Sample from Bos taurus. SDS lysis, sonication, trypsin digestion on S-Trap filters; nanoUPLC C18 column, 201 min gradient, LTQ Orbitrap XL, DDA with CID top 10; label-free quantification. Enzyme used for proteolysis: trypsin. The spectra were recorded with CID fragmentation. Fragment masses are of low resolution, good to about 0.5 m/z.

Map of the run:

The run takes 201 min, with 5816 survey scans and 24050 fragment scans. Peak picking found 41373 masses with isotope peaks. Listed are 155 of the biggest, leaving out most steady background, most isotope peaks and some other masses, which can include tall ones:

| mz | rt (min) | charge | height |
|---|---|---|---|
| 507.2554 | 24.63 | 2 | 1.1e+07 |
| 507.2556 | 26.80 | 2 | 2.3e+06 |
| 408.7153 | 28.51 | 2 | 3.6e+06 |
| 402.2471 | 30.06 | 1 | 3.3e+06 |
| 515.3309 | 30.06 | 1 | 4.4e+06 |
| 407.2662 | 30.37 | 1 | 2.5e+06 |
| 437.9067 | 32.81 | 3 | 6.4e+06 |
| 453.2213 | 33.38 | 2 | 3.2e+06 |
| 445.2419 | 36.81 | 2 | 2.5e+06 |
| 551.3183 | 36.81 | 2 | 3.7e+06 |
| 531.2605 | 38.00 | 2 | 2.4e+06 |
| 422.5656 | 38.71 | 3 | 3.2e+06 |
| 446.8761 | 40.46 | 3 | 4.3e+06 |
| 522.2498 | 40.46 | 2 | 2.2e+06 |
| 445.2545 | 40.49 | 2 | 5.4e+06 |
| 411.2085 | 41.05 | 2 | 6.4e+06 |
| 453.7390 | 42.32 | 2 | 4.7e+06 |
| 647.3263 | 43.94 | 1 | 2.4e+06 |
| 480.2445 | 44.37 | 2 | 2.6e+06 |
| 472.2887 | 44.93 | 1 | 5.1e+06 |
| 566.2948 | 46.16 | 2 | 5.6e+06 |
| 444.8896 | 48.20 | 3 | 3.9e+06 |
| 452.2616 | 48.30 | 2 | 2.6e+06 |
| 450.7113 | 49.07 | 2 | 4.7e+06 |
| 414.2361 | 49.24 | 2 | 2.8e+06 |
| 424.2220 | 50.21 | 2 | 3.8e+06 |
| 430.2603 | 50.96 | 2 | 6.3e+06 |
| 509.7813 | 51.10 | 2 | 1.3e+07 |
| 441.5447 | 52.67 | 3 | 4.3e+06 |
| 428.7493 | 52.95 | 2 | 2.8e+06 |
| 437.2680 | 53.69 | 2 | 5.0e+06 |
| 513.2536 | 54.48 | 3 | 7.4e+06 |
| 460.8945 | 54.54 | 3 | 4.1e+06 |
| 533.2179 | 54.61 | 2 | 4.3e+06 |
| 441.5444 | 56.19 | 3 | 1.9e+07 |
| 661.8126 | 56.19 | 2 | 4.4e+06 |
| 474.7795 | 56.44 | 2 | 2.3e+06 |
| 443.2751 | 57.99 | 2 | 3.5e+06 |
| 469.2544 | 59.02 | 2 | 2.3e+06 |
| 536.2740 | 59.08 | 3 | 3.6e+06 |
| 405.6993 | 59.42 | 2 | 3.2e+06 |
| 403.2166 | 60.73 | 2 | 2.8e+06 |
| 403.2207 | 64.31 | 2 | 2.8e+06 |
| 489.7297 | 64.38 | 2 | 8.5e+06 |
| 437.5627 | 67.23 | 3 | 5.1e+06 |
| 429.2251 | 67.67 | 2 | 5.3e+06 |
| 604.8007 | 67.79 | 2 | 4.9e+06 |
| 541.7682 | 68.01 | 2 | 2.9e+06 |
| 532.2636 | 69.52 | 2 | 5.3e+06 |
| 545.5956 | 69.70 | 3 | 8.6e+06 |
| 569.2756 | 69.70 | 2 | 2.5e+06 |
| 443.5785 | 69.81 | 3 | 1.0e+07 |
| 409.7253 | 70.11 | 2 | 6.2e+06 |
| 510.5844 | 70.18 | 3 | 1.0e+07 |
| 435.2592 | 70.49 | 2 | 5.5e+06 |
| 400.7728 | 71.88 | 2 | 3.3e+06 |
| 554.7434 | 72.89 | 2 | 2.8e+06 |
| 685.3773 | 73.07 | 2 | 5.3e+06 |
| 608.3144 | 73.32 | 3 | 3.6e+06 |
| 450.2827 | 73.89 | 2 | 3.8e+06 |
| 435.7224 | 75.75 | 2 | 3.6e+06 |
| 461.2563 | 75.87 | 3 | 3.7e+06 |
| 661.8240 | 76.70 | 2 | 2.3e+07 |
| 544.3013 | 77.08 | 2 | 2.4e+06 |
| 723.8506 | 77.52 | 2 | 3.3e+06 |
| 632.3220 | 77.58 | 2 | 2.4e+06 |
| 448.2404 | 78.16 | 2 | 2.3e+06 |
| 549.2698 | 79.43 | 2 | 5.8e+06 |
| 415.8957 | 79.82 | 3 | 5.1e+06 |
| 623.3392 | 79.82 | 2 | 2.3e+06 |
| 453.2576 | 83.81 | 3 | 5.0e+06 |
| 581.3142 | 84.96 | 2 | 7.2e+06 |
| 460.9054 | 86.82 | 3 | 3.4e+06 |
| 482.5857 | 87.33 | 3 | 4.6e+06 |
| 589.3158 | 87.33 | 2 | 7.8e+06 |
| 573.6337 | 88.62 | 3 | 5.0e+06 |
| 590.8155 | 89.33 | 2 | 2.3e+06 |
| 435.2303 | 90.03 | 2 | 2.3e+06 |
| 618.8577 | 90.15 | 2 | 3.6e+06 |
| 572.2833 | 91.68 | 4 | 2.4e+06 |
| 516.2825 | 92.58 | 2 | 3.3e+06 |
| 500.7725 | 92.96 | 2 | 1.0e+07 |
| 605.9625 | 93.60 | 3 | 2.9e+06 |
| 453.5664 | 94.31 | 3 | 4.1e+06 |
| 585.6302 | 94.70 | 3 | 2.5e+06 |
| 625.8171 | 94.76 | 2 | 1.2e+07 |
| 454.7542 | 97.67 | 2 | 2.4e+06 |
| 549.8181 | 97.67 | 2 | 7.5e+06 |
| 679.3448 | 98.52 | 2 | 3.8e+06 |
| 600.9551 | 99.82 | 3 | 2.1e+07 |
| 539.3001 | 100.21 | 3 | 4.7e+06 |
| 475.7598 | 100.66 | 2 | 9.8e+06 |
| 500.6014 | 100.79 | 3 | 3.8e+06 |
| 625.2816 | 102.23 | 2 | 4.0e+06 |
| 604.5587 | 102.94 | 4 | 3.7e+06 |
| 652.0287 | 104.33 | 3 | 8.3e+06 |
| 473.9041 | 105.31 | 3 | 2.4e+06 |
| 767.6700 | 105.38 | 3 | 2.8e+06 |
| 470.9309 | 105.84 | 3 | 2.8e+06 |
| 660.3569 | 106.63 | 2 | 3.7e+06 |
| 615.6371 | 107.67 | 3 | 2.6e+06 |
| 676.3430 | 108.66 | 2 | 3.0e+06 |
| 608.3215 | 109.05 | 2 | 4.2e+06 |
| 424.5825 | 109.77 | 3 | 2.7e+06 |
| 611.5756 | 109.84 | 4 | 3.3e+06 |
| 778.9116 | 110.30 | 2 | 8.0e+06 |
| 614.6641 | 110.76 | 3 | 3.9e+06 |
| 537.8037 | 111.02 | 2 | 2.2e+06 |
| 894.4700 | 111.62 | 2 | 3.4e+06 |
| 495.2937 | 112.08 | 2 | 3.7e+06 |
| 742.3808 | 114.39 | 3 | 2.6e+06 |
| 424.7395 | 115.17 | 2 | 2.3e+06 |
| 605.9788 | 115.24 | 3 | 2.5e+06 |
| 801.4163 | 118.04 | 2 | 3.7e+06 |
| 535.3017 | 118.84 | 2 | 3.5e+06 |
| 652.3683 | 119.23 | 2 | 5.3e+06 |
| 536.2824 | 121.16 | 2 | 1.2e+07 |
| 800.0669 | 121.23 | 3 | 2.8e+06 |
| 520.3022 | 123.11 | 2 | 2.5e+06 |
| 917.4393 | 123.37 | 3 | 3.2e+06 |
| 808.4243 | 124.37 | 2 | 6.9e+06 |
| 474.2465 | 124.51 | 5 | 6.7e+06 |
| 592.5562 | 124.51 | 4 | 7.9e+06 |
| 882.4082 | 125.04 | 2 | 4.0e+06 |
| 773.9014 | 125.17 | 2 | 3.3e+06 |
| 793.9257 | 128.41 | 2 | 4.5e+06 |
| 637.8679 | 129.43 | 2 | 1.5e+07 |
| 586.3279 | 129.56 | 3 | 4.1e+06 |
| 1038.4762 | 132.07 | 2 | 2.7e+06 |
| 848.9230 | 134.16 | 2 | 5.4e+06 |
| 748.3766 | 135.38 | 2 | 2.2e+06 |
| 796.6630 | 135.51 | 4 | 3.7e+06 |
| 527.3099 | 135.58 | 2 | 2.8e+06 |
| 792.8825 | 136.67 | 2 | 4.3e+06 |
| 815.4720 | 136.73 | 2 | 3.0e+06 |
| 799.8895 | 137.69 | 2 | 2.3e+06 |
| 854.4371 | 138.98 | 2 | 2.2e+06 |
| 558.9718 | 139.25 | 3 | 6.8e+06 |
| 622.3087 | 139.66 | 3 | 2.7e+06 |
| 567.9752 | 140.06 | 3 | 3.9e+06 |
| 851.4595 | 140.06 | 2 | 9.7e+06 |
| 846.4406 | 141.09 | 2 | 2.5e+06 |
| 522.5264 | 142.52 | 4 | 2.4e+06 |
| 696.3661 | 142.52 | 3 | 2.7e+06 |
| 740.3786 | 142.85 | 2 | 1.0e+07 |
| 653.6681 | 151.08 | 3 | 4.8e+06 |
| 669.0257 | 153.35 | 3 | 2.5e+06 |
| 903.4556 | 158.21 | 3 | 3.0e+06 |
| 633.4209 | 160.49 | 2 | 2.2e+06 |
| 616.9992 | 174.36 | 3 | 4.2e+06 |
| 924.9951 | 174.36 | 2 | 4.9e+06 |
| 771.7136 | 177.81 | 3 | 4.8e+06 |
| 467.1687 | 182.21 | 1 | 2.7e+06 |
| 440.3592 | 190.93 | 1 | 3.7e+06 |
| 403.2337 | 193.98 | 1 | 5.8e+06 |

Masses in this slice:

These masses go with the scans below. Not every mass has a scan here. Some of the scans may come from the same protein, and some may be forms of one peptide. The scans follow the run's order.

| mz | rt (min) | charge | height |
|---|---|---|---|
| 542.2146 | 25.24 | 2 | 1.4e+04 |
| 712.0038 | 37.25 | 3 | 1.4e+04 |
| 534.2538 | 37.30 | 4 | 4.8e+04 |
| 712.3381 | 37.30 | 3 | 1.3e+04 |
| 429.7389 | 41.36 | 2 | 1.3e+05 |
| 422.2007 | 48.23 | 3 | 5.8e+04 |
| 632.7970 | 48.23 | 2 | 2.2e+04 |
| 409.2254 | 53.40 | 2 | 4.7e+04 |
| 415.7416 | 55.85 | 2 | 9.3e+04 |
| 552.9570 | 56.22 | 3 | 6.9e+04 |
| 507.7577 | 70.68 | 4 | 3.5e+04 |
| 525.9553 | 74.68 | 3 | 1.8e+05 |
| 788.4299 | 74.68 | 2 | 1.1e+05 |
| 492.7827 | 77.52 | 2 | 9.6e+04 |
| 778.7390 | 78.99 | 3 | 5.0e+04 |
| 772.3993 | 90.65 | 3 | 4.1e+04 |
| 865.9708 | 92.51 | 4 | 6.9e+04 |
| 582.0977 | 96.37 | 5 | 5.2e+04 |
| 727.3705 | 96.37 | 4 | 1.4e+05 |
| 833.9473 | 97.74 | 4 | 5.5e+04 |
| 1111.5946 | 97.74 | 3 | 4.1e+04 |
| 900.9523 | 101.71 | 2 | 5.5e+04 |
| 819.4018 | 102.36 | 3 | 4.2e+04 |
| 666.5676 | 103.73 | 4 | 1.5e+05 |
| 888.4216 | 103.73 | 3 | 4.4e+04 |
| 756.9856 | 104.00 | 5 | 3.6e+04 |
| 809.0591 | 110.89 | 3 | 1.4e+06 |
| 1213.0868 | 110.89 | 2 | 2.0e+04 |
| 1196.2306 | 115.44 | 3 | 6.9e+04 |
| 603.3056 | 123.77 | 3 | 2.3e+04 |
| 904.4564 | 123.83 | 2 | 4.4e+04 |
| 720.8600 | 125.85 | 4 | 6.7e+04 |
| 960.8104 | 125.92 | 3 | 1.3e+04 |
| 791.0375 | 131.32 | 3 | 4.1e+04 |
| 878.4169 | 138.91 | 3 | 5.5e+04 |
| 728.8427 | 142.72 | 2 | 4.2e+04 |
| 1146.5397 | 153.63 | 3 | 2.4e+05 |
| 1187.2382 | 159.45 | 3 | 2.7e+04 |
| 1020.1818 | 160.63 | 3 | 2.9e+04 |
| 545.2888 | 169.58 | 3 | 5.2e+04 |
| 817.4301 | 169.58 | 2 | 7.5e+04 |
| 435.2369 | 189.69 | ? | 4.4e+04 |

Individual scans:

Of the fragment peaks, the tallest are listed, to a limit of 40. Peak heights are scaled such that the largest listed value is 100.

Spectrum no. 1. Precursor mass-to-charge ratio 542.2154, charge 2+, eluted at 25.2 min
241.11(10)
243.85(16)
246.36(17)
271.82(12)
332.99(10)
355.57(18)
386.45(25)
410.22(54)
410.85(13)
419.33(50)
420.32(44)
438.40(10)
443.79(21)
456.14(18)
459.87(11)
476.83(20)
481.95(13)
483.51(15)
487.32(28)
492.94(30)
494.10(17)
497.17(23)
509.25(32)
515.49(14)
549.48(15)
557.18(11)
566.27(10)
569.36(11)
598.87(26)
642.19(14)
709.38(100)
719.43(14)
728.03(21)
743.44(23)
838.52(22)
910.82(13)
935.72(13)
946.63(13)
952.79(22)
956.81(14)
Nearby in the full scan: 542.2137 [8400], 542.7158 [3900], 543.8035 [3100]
Candidates:
1) MDQC[Carbamidomethyl]ESSAR (very strong, 99%)
What each peak is: y(2) at 246.36; y(5) at 549.48; y(6) at 709.38; y(6)^2 at 355.57; y(7)^2 at 419.33; y(8) at 952.79; y(8)^2 at 476.83; b(7) at 838.52

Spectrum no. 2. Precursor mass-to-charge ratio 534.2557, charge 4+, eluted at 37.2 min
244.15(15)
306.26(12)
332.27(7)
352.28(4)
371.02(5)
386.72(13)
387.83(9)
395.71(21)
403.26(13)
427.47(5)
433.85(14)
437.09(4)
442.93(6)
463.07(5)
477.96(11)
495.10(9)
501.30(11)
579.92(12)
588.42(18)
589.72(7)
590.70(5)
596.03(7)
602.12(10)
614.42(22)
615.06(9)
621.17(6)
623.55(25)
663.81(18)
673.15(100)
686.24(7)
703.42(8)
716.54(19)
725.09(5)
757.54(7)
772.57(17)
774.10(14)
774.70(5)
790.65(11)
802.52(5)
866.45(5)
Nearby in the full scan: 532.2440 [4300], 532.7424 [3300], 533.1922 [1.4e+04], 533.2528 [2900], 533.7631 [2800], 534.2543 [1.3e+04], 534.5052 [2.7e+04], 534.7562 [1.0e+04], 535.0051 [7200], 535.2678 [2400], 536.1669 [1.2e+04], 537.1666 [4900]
Candidates:
1) KDPEDTASKGESVSDGQAGQK (very strong, 99%)
What each peak is: y(3) at 332.27; y(4) at 403.26; y(6) at 588.42; y(7) at 703.42; y(7)^2 at 352.28; y(8)^2 at 395.71; y(15)^2 at 725.09; b(2) at 244.15; b(7) at 757.54; b(11)^2 at 579.92; b(12)^2 at 623.55; b(13)^2 at 673.15; b(14)^2 at 716.54; b(15)^2 at 774.10; b(16)^2 at 802.52; b(17)^2 at 866.45; b(12)-H2O^2 at 614.42

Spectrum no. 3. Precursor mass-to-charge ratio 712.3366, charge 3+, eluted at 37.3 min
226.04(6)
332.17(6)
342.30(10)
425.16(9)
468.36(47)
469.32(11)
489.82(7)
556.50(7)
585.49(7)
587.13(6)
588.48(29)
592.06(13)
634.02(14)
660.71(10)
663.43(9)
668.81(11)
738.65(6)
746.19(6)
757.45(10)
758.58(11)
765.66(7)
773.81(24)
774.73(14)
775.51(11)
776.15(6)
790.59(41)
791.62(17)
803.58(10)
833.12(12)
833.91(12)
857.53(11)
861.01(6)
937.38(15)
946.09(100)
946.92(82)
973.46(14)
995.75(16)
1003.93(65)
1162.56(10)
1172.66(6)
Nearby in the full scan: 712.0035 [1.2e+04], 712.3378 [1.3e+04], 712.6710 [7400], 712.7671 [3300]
Candidates:
1) KDPEDTASKGESVSDGQAGQK selected as M+1 (strong, 90%)
What each peak is: y(3) at 332.17; y(6) at 588.48; y(8) at 790.59; y(12) at 1162.56; y(17)^2 at 833.12; y(19)^2 at 946.09; y(20)^2 at 1003.93; b(5) at 585.49; b(7) at 757.45; b(15)^2 at 773.81; b(17)-H2O^2 at 857.53; y(8) M+1 at 791.62

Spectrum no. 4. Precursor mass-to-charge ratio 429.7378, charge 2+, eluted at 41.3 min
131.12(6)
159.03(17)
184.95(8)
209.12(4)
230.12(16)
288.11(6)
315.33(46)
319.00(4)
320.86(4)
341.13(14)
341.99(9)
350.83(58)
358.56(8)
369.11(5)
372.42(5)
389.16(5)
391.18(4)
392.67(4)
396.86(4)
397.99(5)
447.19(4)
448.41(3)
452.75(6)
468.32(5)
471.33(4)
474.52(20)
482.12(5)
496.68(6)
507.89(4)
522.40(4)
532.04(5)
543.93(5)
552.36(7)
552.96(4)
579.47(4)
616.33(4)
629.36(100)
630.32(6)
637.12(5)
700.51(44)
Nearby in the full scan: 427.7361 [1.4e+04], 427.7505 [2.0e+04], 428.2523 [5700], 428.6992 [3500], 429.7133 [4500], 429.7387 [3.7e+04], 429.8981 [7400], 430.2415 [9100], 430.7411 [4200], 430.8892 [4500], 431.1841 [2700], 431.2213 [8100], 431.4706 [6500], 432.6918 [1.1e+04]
Candidates:
1) SAAPSANLK (strong, 90%)
What each peak is: y(6) at 629.36; y(6)^2 at 315.33; y(7) at 700.51; y(7)^2 at 350.83; b(2) at 159.03; b(3) at 230.12; a(2) at 131.12; y(6) M+1 at 630.32

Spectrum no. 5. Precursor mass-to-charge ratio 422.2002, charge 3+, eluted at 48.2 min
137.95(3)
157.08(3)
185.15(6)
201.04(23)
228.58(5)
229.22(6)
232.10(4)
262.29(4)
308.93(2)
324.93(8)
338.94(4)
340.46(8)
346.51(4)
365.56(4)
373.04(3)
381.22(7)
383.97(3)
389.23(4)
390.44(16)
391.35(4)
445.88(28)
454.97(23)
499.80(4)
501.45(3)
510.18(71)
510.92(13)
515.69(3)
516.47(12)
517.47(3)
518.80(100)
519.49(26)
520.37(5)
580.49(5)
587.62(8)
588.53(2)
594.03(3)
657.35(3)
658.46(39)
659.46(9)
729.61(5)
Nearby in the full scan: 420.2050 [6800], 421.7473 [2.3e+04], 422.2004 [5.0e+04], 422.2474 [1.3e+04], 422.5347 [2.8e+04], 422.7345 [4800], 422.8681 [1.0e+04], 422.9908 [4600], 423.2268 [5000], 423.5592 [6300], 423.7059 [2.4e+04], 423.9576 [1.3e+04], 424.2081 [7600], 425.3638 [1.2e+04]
Candidates:
1) DLQEMKEESR (very strong, 99%)
What each peak is: y(2) at 262.29; y(5)^2 at 324.93; y(6)^2 at 390.44; y(7)^2 at 454.97; y(8)^2 at 518.80; b(2) at 229.22; y(1)-H2O at 157.08; y(7)-H2O^2 at 445.88; a(2) at 201.04; y(8)-H2O^2 or y(8)-NH3^2 at 510.18

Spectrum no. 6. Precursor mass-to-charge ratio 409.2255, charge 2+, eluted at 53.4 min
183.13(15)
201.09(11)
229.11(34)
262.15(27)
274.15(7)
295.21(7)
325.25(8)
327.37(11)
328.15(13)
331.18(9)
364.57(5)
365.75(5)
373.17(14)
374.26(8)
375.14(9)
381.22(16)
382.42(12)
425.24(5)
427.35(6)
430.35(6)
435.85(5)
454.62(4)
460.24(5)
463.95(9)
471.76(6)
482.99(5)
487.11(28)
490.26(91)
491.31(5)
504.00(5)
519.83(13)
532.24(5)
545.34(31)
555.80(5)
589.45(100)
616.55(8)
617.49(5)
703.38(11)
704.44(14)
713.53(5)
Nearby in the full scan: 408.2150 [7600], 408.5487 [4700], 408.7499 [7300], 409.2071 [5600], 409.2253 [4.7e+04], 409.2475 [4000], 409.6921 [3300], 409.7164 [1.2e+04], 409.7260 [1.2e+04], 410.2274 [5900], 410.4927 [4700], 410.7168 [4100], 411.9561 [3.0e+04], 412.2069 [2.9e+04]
Candidates:
1) LDVVESR (very strong, 99%)
What each peak is: y(2) at 262.15; y(4) at 490.26; y(5) at 589.45; y(5)^2 at 295.21; y(6) at 704.44; b(2) at 229.11; b(3) at 328.15; b(4) at 427.35; y(3)-H2O at 373.17; a(2) at 201.09; y(4) M+1 at 491.31

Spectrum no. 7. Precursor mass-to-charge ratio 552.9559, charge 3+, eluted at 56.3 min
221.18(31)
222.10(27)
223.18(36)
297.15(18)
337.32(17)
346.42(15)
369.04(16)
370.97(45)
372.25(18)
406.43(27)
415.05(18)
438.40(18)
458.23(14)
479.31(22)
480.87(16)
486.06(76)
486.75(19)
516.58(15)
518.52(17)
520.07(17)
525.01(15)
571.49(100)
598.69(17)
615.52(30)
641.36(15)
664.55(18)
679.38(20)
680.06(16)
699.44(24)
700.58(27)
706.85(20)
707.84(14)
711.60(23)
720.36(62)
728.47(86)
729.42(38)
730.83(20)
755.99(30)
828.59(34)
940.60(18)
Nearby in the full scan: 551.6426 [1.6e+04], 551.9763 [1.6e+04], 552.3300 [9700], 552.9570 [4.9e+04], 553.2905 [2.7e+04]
Candidates:
1) SDKANVTLQEPQGAAK (very strong, 99%)
What each peak is: y(4) at 346.42; y(6) at 571.49; y(7) at 700.58; y(8) at 828.59; y(8)^2 at 415.05; y(14)^3 at 486.06; b(5) at 516.58; b(6) at 615.52; b(9)^2 at 479.31; b(14)^2 at 720.36; b(15)^2 at 755.99; b(7)-NH3 at 699.44; b(14)-H2O^2 at 711.60

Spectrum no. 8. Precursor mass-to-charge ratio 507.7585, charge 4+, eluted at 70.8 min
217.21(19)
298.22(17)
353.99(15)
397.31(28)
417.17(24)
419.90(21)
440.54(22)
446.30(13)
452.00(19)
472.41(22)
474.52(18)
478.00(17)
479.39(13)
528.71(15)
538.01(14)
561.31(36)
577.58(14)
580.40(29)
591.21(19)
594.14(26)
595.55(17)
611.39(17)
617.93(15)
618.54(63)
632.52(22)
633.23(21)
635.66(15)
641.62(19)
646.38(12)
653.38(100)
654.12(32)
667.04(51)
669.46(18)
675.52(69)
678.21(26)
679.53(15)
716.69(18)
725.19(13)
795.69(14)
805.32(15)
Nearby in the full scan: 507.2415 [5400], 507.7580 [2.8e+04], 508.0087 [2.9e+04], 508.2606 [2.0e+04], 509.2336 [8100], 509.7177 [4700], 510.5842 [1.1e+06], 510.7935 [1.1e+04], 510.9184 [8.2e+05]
Candidates:
1) HHAAYVNNLNVAEEKYR (strong, 90%)
What each peak is: y(4) at 595.55; y(6) at 795.69; y(9)^2 at 561.31; y(10)^2 at 618.54; y(11)^2 at 675.52; y(12)^2 at 725.19; b(4) at 417.17; b(5) at 580.40; b(6) at 679.53; b(7)^2 at 397.31

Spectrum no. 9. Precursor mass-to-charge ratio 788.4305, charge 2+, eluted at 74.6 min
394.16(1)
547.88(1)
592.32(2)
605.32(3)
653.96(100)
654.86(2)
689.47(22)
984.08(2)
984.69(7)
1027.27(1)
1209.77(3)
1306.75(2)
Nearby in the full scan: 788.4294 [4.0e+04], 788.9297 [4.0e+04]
Candidates:
1) VVAPPQPEAAAAAAGQK (strong, 90%)
What each peak is: y(11) at 984.69; y(13) at 1209.77; y(13)^2 at 605.32; y(14) at 1306.75; y(14)^2 at 653.96; b(6) at 592.32; b(7) at 689.47

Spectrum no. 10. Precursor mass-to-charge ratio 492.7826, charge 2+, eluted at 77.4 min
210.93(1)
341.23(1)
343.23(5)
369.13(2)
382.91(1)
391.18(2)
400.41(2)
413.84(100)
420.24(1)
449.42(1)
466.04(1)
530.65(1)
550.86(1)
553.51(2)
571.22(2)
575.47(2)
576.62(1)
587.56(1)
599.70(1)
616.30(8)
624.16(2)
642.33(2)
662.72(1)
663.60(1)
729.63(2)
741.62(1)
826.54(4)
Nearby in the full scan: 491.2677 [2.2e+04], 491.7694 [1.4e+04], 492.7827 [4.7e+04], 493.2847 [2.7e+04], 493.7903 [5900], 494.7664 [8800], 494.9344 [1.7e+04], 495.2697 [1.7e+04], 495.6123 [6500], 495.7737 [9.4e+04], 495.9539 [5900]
Candidates:
1) SAPLMAAPVK (very strong, 99%)
What each peak is: y(3) at 343.23; y(6) at 616.30; y(7) at 729.63; y(8) at 826.54; y(8)^2 at 413.84; b(6) at 571.22; b(7) at 642.33; b(6)-H2O at 553.51

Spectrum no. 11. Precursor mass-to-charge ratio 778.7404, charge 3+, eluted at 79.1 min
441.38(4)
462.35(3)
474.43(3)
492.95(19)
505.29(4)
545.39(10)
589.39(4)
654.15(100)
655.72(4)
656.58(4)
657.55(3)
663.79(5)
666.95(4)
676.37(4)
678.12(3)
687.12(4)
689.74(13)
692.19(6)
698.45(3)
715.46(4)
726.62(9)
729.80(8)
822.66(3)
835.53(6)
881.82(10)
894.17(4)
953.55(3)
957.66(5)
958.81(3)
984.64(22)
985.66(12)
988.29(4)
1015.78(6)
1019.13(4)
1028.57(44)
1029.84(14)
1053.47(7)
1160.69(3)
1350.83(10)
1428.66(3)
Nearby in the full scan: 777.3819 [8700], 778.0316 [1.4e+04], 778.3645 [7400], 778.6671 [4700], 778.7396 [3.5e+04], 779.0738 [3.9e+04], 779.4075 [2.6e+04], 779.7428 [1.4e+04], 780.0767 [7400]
Against scan 9, this peptide measures about 758.35 Da heavier. The peaks in common include scan 9's y(11) and y(14)^2. Shifted by that mass: scan 9's b(6) to 1350.83 (b(13) here).
Candidates:
1) TSDPTEKVVAPPQPEAAAAAAGQK (strong, 90%)
What each peak is: y(5) at 474.43; y(6) at 545.39; y(11) at 984.64; y(11)^2 at 492.95; y(14)^2 at 654.15; y(15)^2 at 689.74; b(10) at 1028.57; b(13) at 1350.83; b(13)-H2O^2 at 666.95; y(11) M+1 at 985.66

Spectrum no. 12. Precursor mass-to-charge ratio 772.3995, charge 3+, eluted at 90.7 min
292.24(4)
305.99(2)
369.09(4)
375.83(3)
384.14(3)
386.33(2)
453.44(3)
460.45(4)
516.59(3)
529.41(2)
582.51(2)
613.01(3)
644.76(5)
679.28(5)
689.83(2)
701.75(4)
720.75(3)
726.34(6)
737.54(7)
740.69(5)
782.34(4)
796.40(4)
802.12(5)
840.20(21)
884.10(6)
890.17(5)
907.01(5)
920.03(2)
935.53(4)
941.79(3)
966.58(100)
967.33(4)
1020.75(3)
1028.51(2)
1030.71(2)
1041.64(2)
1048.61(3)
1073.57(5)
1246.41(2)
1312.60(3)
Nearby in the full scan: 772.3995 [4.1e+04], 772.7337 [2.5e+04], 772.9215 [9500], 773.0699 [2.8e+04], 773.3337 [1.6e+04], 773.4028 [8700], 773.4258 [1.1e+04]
Candidates:
1) AALQPGVSPPAYDEPEAPRPPR (strong, 90%)
What each peak is: y(3) at 369.09; y(9) at 1048.61; y(14)^2 at 796.40; y(15)^2 at 840.20; y(18)^2 at 966.58; b(4) at 384.14

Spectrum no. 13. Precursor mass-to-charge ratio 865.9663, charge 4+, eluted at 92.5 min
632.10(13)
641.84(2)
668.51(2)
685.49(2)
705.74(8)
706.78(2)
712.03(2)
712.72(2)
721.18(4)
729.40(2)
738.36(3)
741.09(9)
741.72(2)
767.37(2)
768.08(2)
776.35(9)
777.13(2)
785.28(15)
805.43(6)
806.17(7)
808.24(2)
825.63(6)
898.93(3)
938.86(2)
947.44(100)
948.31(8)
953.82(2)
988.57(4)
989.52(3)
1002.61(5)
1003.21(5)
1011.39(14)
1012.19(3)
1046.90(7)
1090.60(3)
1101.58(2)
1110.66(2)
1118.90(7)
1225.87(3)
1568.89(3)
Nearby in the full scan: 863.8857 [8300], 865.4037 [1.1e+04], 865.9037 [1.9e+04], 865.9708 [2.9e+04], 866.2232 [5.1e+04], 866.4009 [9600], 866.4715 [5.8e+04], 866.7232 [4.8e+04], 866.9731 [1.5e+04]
Candidates:
1) KILSAQAQLSGQGSAQPSVEAPATPRPTATQLTR (strong, 90%)
What each peak is: y(13)^2 at 705.74; y(14)^2 at 741.09; y(15)^2 at 805.43; y(18)^2 at 947.44; y(18)^3 at 632.10; y(19)^2 at 1011.39; y(20)^2 at 1046.90; y(22)^2 at 1118.90; b(9) at 953.82; b(12) at 1225.87; b(16) at 1568.89; b(16)^2 at 785.28

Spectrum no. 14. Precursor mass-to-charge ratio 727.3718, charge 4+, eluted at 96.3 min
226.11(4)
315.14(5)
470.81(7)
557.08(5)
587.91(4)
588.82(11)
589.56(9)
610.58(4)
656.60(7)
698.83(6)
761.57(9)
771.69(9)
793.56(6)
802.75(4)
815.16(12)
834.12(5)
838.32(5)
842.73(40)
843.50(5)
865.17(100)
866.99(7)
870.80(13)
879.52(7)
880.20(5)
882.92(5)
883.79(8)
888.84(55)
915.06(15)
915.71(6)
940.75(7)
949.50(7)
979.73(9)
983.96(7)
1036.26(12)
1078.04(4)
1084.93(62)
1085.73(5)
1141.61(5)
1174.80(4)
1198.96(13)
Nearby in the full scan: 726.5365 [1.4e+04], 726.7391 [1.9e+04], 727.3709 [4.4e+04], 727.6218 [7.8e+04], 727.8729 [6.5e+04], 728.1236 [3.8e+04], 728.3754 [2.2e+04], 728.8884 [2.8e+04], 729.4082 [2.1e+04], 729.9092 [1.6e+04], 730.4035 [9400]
Candidates:
1) DKAPVDLPLEAESTEHPHPAAEAPGLSK (very strong, 99%)
What each peak is: y(10)^2 at 470.81; y(12) at 1174.80; y(12)^2 at 587.91; y(15)^2 at 771.69; y(16)^2 at 815.16; y(17)^2 at 879.52; y(18)^2 at 915.06; y(19)^2 at 979.73; y(20)^2 at 1036.26; y(21)^2 at 1084.93; y(23)^2 at 1198.96; y(25)^3 at 865.17; y(26)^3 at 888.84; b(3) at 315.14; b(9) at 949.50; b(16)^2 at 866.99; b(18)^2 at 983.96; b(2)-H2O at 226.11; y(17)-H2O^2 or y(17)-NH3^2 at 870.80

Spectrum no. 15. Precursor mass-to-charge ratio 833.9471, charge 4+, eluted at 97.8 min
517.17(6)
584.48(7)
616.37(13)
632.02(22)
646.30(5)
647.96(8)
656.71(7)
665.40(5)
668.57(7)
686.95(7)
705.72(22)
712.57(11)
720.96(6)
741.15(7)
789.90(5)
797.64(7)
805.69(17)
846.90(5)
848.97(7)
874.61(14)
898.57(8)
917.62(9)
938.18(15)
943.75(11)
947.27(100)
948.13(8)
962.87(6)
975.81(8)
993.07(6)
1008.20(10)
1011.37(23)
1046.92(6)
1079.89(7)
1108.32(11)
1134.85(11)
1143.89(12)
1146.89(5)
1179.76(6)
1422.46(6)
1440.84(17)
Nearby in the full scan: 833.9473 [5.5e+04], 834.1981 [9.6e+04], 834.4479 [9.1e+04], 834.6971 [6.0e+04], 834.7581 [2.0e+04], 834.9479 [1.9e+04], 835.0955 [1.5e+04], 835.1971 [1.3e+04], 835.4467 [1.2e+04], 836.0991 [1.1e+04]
Relative to scan 13, the neutral mass is about 128.08 Da lighter. Shared peaks include that scan's y(13)^2, y(14)^2, y(15)^2, y(18)^2 and y(18)^3. Shifted by that mass: that scan's b(16) to 1440.84 (b(15) here).
Candidates:
1) ILSAQAQLSGQGSAQPSVEAPATPRPTATQLTR (strong, 90%)
What each peak is: y(13)^2 at 705.72; y(14)^2 at 741.15; y(15)^2 at 805.69; y(17)^2 at 898.57; y(18)^2 at 947.27; y(18)^3 at 632.02; y(26)^3 at 874.61; y(27)^3 at 917.62; b(6) at 584.48; b(7) at 712.57; b(15) at 1440.84; b(20)^2 at 962.87; y(18)-H2O^2 at 938.18; a(8) at 797.64; y(19)^2 or b(21)^2 at 1011.37

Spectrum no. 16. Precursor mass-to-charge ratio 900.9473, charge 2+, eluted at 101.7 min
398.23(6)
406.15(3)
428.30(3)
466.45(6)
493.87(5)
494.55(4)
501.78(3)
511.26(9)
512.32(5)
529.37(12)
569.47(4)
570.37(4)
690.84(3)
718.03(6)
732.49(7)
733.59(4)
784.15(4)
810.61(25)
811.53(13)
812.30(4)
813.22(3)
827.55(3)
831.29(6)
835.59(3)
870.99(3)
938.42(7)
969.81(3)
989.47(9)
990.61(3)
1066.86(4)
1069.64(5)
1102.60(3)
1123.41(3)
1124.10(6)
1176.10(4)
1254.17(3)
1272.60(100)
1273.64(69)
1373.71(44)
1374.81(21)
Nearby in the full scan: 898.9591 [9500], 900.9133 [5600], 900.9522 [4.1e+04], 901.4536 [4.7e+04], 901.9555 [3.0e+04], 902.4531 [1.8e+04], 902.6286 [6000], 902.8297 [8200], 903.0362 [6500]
Candidates:
1) ISNITPADTGVYYC[Carbamidomethyl]VK (strong, 90%)
What each peak is: y(3) at 406.15; y(4) at 569.47; y(5) at 732.49; y(6) at 831.29; y(8) at 989.47; y(11) at 1272.60; y(12) at 1373.71; b(4) at 428.30; b(5) at 529.37; b(11) at 1069.64; b(5)-H2O at 511.26; y(5) M+1 at 733.59; y(8) M+1 at 990.61; y(11) M+1 at 1273.64; y(12) M+1 at 1374.81

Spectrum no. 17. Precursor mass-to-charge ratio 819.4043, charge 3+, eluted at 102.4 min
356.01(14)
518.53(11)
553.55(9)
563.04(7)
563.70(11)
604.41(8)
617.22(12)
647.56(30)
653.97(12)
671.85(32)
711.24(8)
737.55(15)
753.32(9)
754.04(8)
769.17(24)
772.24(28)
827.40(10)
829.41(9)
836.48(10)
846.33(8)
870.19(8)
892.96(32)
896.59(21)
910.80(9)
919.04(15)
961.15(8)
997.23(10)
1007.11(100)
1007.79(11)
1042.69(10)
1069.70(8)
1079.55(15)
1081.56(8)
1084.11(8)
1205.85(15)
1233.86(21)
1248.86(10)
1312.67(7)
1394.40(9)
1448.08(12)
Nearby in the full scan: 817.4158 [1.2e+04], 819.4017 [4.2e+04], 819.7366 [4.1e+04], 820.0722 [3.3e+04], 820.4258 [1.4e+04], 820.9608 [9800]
Candidates:
1) QEDAPMIEPLVPEETKQTSGEK (strong, 90%)
What each peak is: y(11)^2 at 617.22; y(14)^2 at 772.24; y(15)^2 at 836.48; y(16)^2 at 892.96; y(18)^2 at 1007.11; y(18)^3 at 671.85; y(19)^2 at 1042.69; b(10)^2 at 563.04; y(15)-H2O^2 at 827.40; b(3)-NH3 at 356.01

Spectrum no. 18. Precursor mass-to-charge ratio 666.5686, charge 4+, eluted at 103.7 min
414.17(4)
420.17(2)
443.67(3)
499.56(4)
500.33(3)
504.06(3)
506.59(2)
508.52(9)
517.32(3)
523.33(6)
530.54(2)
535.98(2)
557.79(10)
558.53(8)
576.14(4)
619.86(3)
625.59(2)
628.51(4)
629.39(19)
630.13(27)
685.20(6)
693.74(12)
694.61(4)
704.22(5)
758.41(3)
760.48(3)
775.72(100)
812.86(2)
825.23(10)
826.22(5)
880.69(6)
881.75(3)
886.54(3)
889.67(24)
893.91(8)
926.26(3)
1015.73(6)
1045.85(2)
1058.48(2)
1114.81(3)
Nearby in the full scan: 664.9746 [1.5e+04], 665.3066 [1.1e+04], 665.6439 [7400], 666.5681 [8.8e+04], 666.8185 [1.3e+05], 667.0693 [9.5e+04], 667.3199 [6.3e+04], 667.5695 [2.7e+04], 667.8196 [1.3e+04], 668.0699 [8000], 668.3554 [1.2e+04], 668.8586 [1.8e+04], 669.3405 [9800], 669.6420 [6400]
Candidates:
1) KLNEC[Carbamidomethyl]LQEVYEPDWPGRDEASK (strong, 90%)
What each peak is: y(11)^2 at 629.39; y(12)^2 at 693.74; y(13)^2 at 775.72; y(14)^2 at 825.23; y(15)^2 at 889.67; b(6) at 758.41; b(7) at 886.54; b(8)^2 at 508.52; b(9)^2 at 557.79

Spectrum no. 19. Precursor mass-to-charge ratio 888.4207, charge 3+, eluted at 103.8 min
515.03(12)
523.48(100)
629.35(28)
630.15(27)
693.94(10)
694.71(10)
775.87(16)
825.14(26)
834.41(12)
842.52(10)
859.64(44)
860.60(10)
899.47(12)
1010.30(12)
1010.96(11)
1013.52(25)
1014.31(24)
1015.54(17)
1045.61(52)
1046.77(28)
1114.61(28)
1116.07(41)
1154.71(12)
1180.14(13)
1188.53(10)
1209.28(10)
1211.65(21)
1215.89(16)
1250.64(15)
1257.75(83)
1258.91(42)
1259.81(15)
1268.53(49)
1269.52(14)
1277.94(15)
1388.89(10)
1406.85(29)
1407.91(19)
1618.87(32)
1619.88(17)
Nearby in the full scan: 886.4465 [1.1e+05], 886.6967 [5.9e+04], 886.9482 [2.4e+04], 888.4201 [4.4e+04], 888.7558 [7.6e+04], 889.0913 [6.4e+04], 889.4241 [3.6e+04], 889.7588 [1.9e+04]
The same neutral mass as scan 18, at another charge and at about the same time. Recurring here: that scan's y(11)^2, y(12)^2 and y(14)^2.
Candidates:
1) KLNEC[Carbamidomethyl]LQEVYEPDWPGRDEASK (very strong, 99%)
What each peak is: y(8) at 859.64; y(9) at 1045.61; y(9)^2 at 523.48; y(11) at 1257.75; y(11)^2 at 629.35; y(12)^2 at 693.94; y(14)^2 at 825.14; y(17)^2 at 1010.30; y(19)^2 at 1154.71; y(20)^2 at 1211.65; y(21)^2 at 1268.53; b(9) at 1114.61; b(10) at 1277.94; b(11) at 1406.85; b(13) at 1618.87; b(19)^2 at 1180.14; b(20)^2 at 1215.89; y(8)-NH3 at 842.52; y(8) M+1 at 860.60; y(9) M+1 at 1046.77; y(11) M+1 at 1258.91; b(11) M+1 at 1407.91; b(13) M+1 at 1619.88

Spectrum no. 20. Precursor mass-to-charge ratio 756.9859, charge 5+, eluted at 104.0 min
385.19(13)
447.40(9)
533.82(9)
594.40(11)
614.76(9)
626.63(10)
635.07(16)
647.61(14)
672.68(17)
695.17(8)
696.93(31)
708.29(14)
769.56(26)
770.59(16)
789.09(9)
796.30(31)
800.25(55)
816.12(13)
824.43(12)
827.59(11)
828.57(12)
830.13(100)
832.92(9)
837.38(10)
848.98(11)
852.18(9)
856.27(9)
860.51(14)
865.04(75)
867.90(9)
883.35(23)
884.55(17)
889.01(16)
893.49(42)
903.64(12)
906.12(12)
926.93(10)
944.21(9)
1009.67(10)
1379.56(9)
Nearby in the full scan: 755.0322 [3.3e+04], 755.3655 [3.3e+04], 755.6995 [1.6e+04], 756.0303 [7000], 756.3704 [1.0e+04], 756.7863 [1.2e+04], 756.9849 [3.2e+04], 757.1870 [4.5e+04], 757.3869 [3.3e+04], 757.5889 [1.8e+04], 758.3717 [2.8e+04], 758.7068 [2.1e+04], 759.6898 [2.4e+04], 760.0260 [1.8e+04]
Candidates:
1) NPNEEPNRDNITALDADDKFTVLTAQKPATQQPK selected as M+1 (weak, 55%)
2) NPNEEPN[Deamidated]RDNITALDADDKFTVLTAQKPATQQPK (very weak, 5%)
3) N[Deamidated]PNEEPNRDNITALDADDKFTVLTAQKPATQQPK (very weak, 5%)
4) NPNEEPNRDN[Deamidated]ITALDADDKFTVLTAQKPATQQPK (very weak, 5%)
What each peak is for the leading candidate: y(7) at 769.56; y(7)^2 at 385.19; y(16)^2 at 893.49; y(22)^3 at 796.30; y(23)^3 at 830.13; y(26)^3 at 944.21; b(9)^2 at 533.82; b(11)^2 at 647.61; y(7) M+1 at 770.59

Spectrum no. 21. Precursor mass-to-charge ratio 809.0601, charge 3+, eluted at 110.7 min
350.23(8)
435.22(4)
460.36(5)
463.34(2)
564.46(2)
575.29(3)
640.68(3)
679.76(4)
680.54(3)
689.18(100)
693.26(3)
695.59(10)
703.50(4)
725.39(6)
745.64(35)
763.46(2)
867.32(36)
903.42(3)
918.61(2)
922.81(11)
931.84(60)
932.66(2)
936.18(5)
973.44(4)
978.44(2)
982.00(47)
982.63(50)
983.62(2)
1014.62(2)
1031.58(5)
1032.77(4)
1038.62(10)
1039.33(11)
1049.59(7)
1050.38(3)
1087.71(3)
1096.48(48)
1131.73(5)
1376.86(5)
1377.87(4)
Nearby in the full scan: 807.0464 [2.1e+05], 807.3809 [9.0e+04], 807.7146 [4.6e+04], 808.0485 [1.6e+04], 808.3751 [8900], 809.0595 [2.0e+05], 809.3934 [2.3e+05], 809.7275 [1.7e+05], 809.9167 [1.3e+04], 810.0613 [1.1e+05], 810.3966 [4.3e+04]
Candidates:
1) YADLTEDQLPSC[Carbamidomethyl]ESLKDTIAR (very strong, 99%)
What each peak is: y(4) at 460.36; y(5) at 575.29; y(6) at 703.50; y(11)^2 at 640.68; y(12) at 1376.86; y(12)^2 at 689.18; y(13)^2 at 745.64; y(15)^2 at 867.32; y(16)^2 at 931.84; y(17)^2 at 982.00; y(18)^2 at 1038.62; y(19)^2 at 1096.48; y(20)^2 at 1131.73; b(3) at 350.23; b(4) at 463.34; b(5) at 564.46; b(6) at 693.26; b(9) at 1049.59; y(9)-H2O at 1014.62; y(16)-H2O^2 at 922.81; b(9)-H2O at 1031.58; y(12) M+1 at 1377.87

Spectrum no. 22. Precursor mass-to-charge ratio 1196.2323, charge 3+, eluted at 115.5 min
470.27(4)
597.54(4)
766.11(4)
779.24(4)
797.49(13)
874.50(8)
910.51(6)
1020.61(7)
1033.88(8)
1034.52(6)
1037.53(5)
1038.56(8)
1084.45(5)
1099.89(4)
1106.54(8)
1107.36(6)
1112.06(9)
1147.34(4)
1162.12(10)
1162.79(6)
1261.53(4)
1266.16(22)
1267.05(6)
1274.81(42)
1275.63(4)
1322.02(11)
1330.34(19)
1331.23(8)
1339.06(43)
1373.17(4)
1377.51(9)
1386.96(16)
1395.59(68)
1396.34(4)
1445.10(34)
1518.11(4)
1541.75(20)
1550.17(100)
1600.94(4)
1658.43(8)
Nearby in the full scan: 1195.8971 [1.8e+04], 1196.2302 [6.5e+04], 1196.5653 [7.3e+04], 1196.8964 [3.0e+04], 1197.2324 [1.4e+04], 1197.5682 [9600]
Candidates:
1) EAADTPIVIQPASATETTQ[Deamidated]LTADSHPSYHTDGFN (weak, 60%)
2) EAADTPIVIQPASATETTQLTADSHPSYHTDGFN[Deamidated] (very weak, 10%)
These differ only in where the modification sits.
What each peak is for the leading candidate: y(9) at 1037.53; y(11) at 1261.53; y(20)^2 at 1112.06; y(24)^2 at 1274.81; y(25)^2 at 1339.06; y(26)^2 at 1395.59; y(27)^2 at 1445.10; y(29)^2 at 1550.17; y(29)^3 at 1033.88; y(30)^2 at 1600.94; y(31)^2 at 1658.43; b(8) at 797.49; b(9) at 910.51; b(10) at 1038.56; b(22)^2 at 1106.54; b(29)^2 at 1518.11; y(24)-H2O^2 at 1266.16; y(25)-H2O^2 at 1330.34; b(5)-H2O at 470.27; y(26)-H2O^2 or y(26)-NH3^2 at 1386.96

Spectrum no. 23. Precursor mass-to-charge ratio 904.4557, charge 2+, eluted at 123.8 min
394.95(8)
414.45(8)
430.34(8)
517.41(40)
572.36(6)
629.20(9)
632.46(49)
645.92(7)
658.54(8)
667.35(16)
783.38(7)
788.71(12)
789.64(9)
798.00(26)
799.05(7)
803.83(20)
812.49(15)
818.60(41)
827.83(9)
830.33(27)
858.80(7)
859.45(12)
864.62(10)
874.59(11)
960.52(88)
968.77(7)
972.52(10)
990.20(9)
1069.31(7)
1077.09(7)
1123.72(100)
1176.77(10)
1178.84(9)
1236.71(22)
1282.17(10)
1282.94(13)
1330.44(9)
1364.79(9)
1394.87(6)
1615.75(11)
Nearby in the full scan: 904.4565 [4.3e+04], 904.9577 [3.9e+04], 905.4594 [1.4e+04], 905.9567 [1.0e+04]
Candidates:
1) IATTGQLYAAWDGGLDR (very strong, 99%)
What each peak is: y(5) at 517.41; y(6) at 632.46; y(7) at 818.60; y(9) at 960.52; y(10) at 1123.72; y(11) at 1236.71; y(12) at 1364.79; y(15)^2 at 812.49; b(6) at 572.36; b(11) at 1176.77

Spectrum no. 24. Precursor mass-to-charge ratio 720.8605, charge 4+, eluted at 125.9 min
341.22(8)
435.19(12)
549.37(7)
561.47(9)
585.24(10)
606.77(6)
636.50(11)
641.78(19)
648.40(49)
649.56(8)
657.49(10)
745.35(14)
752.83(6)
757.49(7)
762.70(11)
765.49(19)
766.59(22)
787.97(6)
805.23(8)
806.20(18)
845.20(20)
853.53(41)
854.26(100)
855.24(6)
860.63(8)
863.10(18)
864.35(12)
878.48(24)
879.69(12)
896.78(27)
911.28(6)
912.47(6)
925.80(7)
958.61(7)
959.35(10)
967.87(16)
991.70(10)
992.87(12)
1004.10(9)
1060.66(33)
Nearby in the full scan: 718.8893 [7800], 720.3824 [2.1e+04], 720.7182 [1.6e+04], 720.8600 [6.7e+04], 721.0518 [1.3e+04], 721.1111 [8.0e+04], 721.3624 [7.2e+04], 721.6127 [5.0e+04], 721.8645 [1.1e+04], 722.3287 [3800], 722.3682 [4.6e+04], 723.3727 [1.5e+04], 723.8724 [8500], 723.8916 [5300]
Candidates:
1) ILKDHLFEESTFAPYVDNISEEQR (strong, 90%)
What each peak is: y(4) at 561.47; y(5) at 648.40; y(15)^2 at 878.48; b(10)^2 at 606.77; b(11)^2 at 657.49; b(13)^2 at 766.59; b(15)^2 at 896.78; b(18)^2 at 1060.66; b(19)^3 at 745.35; b(13)-H2O^2 at 757.49; b(14)-H2O^2 at 806.20; y(5) M+1 at 649.56

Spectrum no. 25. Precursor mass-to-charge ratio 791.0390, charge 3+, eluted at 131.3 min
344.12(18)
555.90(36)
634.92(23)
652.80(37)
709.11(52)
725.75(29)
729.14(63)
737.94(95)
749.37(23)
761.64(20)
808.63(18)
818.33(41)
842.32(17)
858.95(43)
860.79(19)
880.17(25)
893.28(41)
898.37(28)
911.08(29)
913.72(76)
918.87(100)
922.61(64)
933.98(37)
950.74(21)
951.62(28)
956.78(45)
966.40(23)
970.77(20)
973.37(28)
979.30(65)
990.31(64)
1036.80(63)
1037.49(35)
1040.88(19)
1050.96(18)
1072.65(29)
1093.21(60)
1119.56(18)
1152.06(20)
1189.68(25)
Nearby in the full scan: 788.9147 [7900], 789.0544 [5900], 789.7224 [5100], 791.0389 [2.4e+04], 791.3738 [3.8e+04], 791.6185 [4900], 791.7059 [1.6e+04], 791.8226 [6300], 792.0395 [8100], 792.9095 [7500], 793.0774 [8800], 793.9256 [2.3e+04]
Candidates:
1) DALDLQELGDSDKYFIEDER (strong, 90%)
What each peak is: y(6) at 808.63; y(11)^2 at 709.11; y(15)^2 at 922.61; y(16)^2 at 979.30; y(17)^2 at 1036.80; y(18)^2 at 1093.21; y(18)^3 at 729.14; b(8) at 898.37; y(19)-H2O^2 at 1119.56

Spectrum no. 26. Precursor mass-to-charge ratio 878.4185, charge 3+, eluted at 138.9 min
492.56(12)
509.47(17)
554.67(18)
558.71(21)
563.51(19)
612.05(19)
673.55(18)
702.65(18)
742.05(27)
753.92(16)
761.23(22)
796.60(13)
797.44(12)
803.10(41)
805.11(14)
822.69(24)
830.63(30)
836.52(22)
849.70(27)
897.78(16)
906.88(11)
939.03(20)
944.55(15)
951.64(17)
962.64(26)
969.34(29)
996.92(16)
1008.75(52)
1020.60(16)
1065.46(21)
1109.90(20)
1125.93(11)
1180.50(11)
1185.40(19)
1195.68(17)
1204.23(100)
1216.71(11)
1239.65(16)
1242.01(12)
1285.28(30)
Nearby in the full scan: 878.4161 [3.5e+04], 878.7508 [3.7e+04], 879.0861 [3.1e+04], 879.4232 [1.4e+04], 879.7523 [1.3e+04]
Candidates:
1) LLPFHLQLFQNNC[Carbamidomethyl]GESDQDTEK (strong, 90%)
What each peak is: y(4) at 492.56; y(7) at 822.69; y(8) at 951.64; y(9) at 1008.75; y(14)^2 at 836.52; y(20)^2 at 1204.23; y(20)^3 at 803.10; b(7) at 849.70; b(8) at 962.64; b(9) at 1109.90; b(15)^2 at 906.88; b(15)-H2O^2 at 897.78

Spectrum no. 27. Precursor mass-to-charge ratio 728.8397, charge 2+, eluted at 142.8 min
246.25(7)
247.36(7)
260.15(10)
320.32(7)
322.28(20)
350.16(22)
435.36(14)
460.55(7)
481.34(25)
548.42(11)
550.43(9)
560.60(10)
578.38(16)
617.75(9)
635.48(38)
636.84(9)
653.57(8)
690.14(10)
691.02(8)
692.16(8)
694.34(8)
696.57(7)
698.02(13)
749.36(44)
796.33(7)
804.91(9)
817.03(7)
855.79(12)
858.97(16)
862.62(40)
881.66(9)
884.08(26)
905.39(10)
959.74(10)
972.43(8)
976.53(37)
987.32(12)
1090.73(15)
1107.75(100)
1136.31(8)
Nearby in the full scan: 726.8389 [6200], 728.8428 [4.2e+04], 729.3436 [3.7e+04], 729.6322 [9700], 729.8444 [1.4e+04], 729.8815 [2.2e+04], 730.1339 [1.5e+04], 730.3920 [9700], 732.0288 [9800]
Candidates:
1) WYMNLNSLMER (very strong, 99%)
What each peak is: y(3) at 435.36; y(4) at 548.42; y(5) at 635.48; y(6) at 749.36; y(7) at 862.62; y(8) at 976.53; y(9) at 1107.75; b(2) at 350.16; b(3) at 481.34; y(9)-NH3 at 1090.73; b(4)-NH3 at 578.38; a(2) at 322.28

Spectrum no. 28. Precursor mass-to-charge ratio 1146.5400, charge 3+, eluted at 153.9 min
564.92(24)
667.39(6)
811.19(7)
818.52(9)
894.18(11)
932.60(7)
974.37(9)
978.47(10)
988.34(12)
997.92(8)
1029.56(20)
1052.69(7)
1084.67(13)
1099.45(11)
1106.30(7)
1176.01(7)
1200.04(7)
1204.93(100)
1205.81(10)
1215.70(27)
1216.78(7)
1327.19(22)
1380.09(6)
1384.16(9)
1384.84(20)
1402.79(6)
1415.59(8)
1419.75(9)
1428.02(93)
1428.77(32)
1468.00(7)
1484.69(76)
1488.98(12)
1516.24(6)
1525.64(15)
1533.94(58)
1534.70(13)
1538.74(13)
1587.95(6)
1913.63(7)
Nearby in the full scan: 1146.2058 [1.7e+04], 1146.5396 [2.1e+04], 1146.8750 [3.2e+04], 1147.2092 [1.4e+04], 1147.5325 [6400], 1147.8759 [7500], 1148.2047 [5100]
Candidates:
1) SPSVVISDDEPGYDLN[Deamidated]LFC[Carbamidomethyl]IPNHYAEDLEK (moderate, 65%)
What each peak is: y(10) at 1215.70; y(12) at 1488.98; y(13)^2 at 818.52; y(15)^2 at 932.60; y(20)^2 at 1204.93; y(22)^2 at 1327.19; y(23)^2 at 1384.84; y(24)^2 at 1428.02; y(25)^2 at 1484.69; y(26)^2 at 1533.94; b(10) at 1029.56; b(26)^2 at 1468.00; b(27)-H2O^2 at 1516.24; b(27)^2 or y(26)-H2O^2 at 1525.64; y(10) M+1 at 1216.78

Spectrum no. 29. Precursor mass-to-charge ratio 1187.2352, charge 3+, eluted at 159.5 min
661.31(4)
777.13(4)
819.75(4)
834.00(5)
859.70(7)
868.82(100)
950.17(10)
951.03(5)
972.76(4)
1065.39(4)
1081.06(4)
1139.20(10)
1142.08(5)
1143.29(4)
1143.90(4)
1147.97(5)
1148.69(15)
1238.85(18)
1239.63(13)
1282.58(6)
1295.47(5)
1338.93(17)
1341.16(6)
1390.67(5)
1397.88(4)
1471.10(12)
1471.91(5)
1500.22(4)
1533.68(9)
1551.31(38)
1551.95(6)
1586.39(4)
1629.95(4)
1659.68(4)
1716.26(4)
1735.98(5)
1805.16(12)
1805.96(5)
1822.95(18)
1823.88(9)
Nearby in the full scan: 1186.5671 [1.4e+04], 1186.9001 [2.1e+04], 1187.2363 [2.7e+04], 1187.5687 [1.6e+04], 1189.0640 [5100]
Candidates:
1) DGEGVC[Carbamidomethyl]YTSLISDVYYPPREDATYFTGILQK selected as M+2 (moderate, 80%)
2) DGEGVC[Carbamidomethyl]YTSLISDVYYPPREDATYFTGILQ[Deamidated]K selected as M+1 (very weak, 5%)
A deamidated peptide is hard to tell from a heavier isotope of the unmodified one.
What each peak is for the leading candidate: y(15) at 1735.98; y(15)^2 at 868.82; y(16)^2 at 950.17; y(18)^2 at 1081.06; y(21)^2 at 1238.85; y(23)^2 at 1338.93; y(25)^2 at 1471.10; y(30)^3 at 1148.69; b(12) at 1282.58; b(13) at 1397.88; b(15) at 1659.68; b(16) at 1822.95; y(15)-H2O^2 at 859.70; b(16) M+1 at 1823.88

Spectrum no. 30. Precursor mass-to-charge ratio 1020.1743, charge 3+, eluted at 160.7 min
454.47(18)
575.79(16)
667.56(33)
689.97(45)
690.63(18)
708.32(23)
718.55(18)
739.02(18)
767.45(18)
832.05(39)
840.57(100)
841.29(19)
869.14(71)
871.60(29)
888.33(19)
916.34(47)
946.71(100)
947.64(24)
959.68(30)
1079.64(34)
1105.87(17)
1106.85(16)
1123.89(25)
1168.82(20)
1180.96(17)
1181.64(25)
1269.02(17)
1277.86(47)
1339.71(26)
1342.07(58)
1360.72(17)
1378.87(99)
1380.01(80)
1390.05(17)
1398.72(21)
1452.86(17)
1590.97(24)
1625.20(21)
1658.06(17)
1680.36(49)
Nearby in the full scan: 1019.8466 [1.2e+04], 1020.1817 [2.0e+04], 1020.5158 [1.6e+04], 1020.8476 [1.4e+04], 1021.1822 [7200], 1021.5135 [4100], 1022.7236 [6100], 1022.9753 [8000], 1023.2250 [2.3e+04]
Candidates:
1) HLEGLSEEAIMELNLPTGIPM[Oxidation]VYELDK selected as M+1 (moderate, 75%)
2) HLEGLSEEAIMELN[Deamidated]LPTGIPM[Oxidation]VYELDK (very weak, 10%)
A deamidated peptide is hard to tell from a heavier isotope of the unmodified one.
What each peak is for the leading candidate: y(5) at 667.56; y(9) at 1123.89; y(10) at 1180.96; y(12) at 1378.87; y(12)^2 at 689.97; b(10) at 1079.64; b(12) at 1339.71; b(13) at 1452.86; b(15)^2 at 840.57; b(23)^2 at 1277.86; b(24)^2 at 1342.07; b(25)^2 at 1398.72; y(12)-H2O at 1360.72; b(23)-H2O^2 at 1269.02; b(25)-H2O^2 at 1390.05; y(12) M+1 at 1380.01

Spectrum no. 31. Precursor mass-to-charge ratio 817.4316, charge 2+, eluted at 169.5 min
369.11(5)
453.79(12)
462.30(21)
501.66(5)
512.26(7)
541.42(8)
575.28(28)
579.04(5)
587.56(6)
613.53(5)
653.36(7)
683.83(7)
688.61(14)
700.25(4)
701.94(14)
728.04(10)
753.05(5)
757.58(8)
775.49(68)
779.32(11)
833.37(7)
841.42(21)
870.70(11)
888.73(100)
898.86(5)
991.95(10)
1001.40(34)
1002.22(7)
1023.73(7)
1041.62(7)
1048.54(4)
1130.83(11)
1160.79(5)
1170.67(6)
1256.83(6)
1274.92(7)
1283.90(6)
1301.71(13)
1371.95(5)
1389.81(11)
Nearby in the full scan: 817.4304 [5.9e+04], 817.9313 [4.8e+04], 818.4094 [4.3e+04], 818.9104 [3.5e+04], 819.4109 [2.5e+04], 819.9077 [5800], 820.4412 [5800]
Candidates:
1) LMDGSEILSLLESAR (very strong, 99%)
What each peak is: y(4) at 462.30; y(5) at 575.28; y(6) at 688.61; y(7) at 775.49; y(8) at 888.73; y(9) at 1001.40; y(9)^2 at 501.66; y(10) at 1130.83; y(12) at 1274.92; y(13) at 1389.81; b(12) at 1301.71; y(7)-H2O at 757.58; y(8)-H2O at 870.70; y(12)-H2O at 1256.83; b(8)-H2O at 841.42; b(10)-H2O at 1041.62; b(12)-H2O at 1283.90; y(9) M+1 at 1002.22

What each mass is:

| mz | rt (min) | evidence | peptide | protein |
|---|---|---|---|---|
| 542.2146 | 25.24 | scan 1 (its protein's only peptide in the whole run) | MDQC[Carbamidomethyl]ESSAR | APLP1 (rests on one peptide) |
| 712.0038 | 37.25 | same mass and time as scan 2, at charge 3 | KDPEDTASKGESVSDGQAGQK | BCAS1 |
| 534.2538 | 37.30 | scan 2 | KDPEDTASKGESVSDGQAGQK | BCAS1 |
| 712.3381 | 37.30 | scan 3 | KDPEDTASKGESVSDGQAGQK selected as M+1 | BCAS1 |
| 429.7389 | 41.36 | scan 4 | SAAPSANLK | BCAS1 |
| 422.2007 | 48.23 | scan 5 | DLQEMKEESR | SLC2A1 |
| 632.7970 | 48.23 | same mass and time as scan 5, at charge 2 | DLQEMKEESR | SLC2A1 |
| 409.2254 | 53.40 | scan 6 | LDVVESR | L1CAM |
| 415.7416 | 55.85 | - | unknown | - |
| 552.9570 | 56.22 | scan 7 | SDKANVTLQEPQGAAK | BCAS1 |
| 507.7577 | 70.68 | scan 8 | HHAAYVNNLNVAEEKYR | SOD2 |
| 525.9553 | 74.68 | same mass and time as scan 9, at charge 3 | VVAPPQPEAAAAAAGQK | BCAS1 |
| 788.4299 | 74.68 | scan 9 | VVAPPQPEAAAAAAGQK | BCAS1 |
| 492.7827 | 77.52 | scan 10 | SAPLMAAPVK | RTN1 |
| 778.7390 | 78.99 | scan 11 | TSDPTEKVVAPPQPEAAAAAAGQK | BCAS1 |
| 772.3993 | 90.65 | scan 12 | AALQPGVSPPAYDEPEAPRPPR | a variant or close relative of BCAN |
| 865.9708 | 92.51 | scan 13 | KILSAQAQLSGQGSAQPSVEAPATPRPTATQLTR | SLC25A22 |
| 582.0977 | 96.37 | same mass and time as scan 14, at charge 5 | DKAPVDLPLEAESTEHPHPAAEAPGLSK | BCAS1 |
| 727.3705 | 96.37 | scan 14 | DKAPVDLPLEAESTEHPHPAAEAPGLSK | BCAS1 |
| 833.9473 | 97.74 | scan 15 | ILSAQAQLSGQGSAQPSVEAPATPRPTATQLTR | SLC25A22 |
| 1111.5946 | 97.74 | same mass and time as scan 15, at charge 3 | ILSAQAQLSGQGSAQPSVEAPATPRPTATQLTR | SLC25A22 |
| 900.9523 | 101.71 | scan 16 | ISNITPADTGVYYC[Carbamidomethyl]VK | a variant or close relative of SIRPA |
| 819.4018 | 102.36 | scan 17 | QEDAPMIEPLVPEETKQTSGEK | EPB41L3 |
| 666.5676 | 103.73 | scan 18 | KLNEC[Carbamidomethyl]LQEVYEPDWPGRDEASK | BIN1 |
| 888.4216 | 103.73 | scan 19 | KLNEC[Carbamidomethyl]LQEVYEPDWPGRDEASK | BIN1 |
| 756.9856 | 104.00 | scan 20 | NPNEEPNRDNITALDADDKFTVLTAQKPATQQPK selected as M+1 (uncertain) | RTN3, if the peptide is right |
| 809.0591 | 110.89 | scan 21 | YADLTEDQLPSC[Carbamidomethyl]ESLKDTIAR | PGAM1 |
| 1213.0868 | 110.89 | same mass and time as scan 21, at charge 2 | YADLTEDQLPSC[Carbamidomethyl]ESLKDTIAR | PGAM1 |
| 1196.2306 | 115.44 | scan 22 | EAADTPIVIQPASATETTQ[Deamidated]LTADSHPSYHTDGFN (uncertain) | DNAJC5, if the peptide is right |
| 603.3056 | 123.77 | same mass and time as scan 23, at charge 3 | IATTGQLYAAWDGGLDR | BCAN |
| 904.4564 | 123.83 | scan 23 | IATTGQLYAAWDGGLDR | BCAN |
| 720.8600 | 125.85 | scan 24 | ILKDHLFEESTFAPYVDNISEEQR | RTN1 |
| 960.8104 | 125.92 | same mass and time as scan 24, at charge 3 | ILKDHLFEESTFAPYVDNISEEQR | RTN1 |
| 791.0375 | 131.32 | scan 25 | DALDLQELGDSDKYFIEDER | L1CAM |
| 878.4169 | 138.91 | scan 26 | LLPFHLQLFQNNC[Carbamidomethyl]GESDQDTEK | ENDOD1 |
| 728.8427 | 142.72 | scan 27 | WYMNLNSLMER | ENDOD1 |
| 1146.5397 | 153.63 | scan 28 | SPSVVISDDEPGYDLN[Deamidated]LFC[Carbamidomethyl]IPNHYAEDLEK (uncertain) | HPRT1, if the peptide is right |
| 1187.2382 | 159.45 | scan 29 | DGEGVC[Carbamidomethyl]YTSLISDVYYPPREDATYFTGILQK selected as M+2 (uncertain) | RTN1 |
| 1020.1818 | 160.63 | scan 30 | HLEGLSEEAIMELNLPTGIPM[Oxidation]VYELDK selected as M+1 (uncertain) | PGAM1 |
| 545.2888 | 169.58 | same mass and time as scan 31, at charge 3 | LMDGSEILSLLESAR | EPB41L3 |
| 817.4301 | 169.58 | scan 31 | LMDGSEILSLLESAR | EPB41L3 |
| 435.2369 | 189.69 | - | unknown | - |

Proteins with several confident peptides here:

- Scans 2, 3, 4, 7, 9, 11 and 14: 6 peptides of Brain enriched myelin associated protein 1 (BCAS1, A0A3Q1LQB6). These scans cover residues 205-232, 299-319, 354-378 and 499-522 of its 612 residues.
- Scans 6 and 25: 2 peptides of Neural cell adhesion molecule L1 (L1CAM, E1BBI3). These scans cover residues 556-575 and 597-603 of its 1257 residues.
- Scans 10, 24 and 29: 3 peptides of Reticulon (RTN1, E1BP30). These scans cover residues 99-129 and 249-282 of its 776 residues.
- Scans 12 and 23: 2 peptides of Brevican core protein (BCAN, Q28062) or of its close relatives.
- Scans 13 and 15: 2 peptides of Mitochondrial glutamate carrier 1 (SLC25A22, Q08DK4). These scans cover residues 142-175 of its 322 residues.
- Scans 17 and 31: 2 peptides of Protein 4.1 (EPB41L3, E1B7S3). These scans cover residues 773-809 of its 1095 residues.
- Scans 21 and 30: 2 peptides of Phosphoglycerate mutase 1 (PGAM1, Q3SZ62). These scans cover residues 142-162 and 196-222 of its 254 residues.
- Scans 26 and 27: 2 peptides of ENDOD1 protein (ENDOD1, A7YY77). These scans cover residues 174-184 and 257-278 of its 500 residues.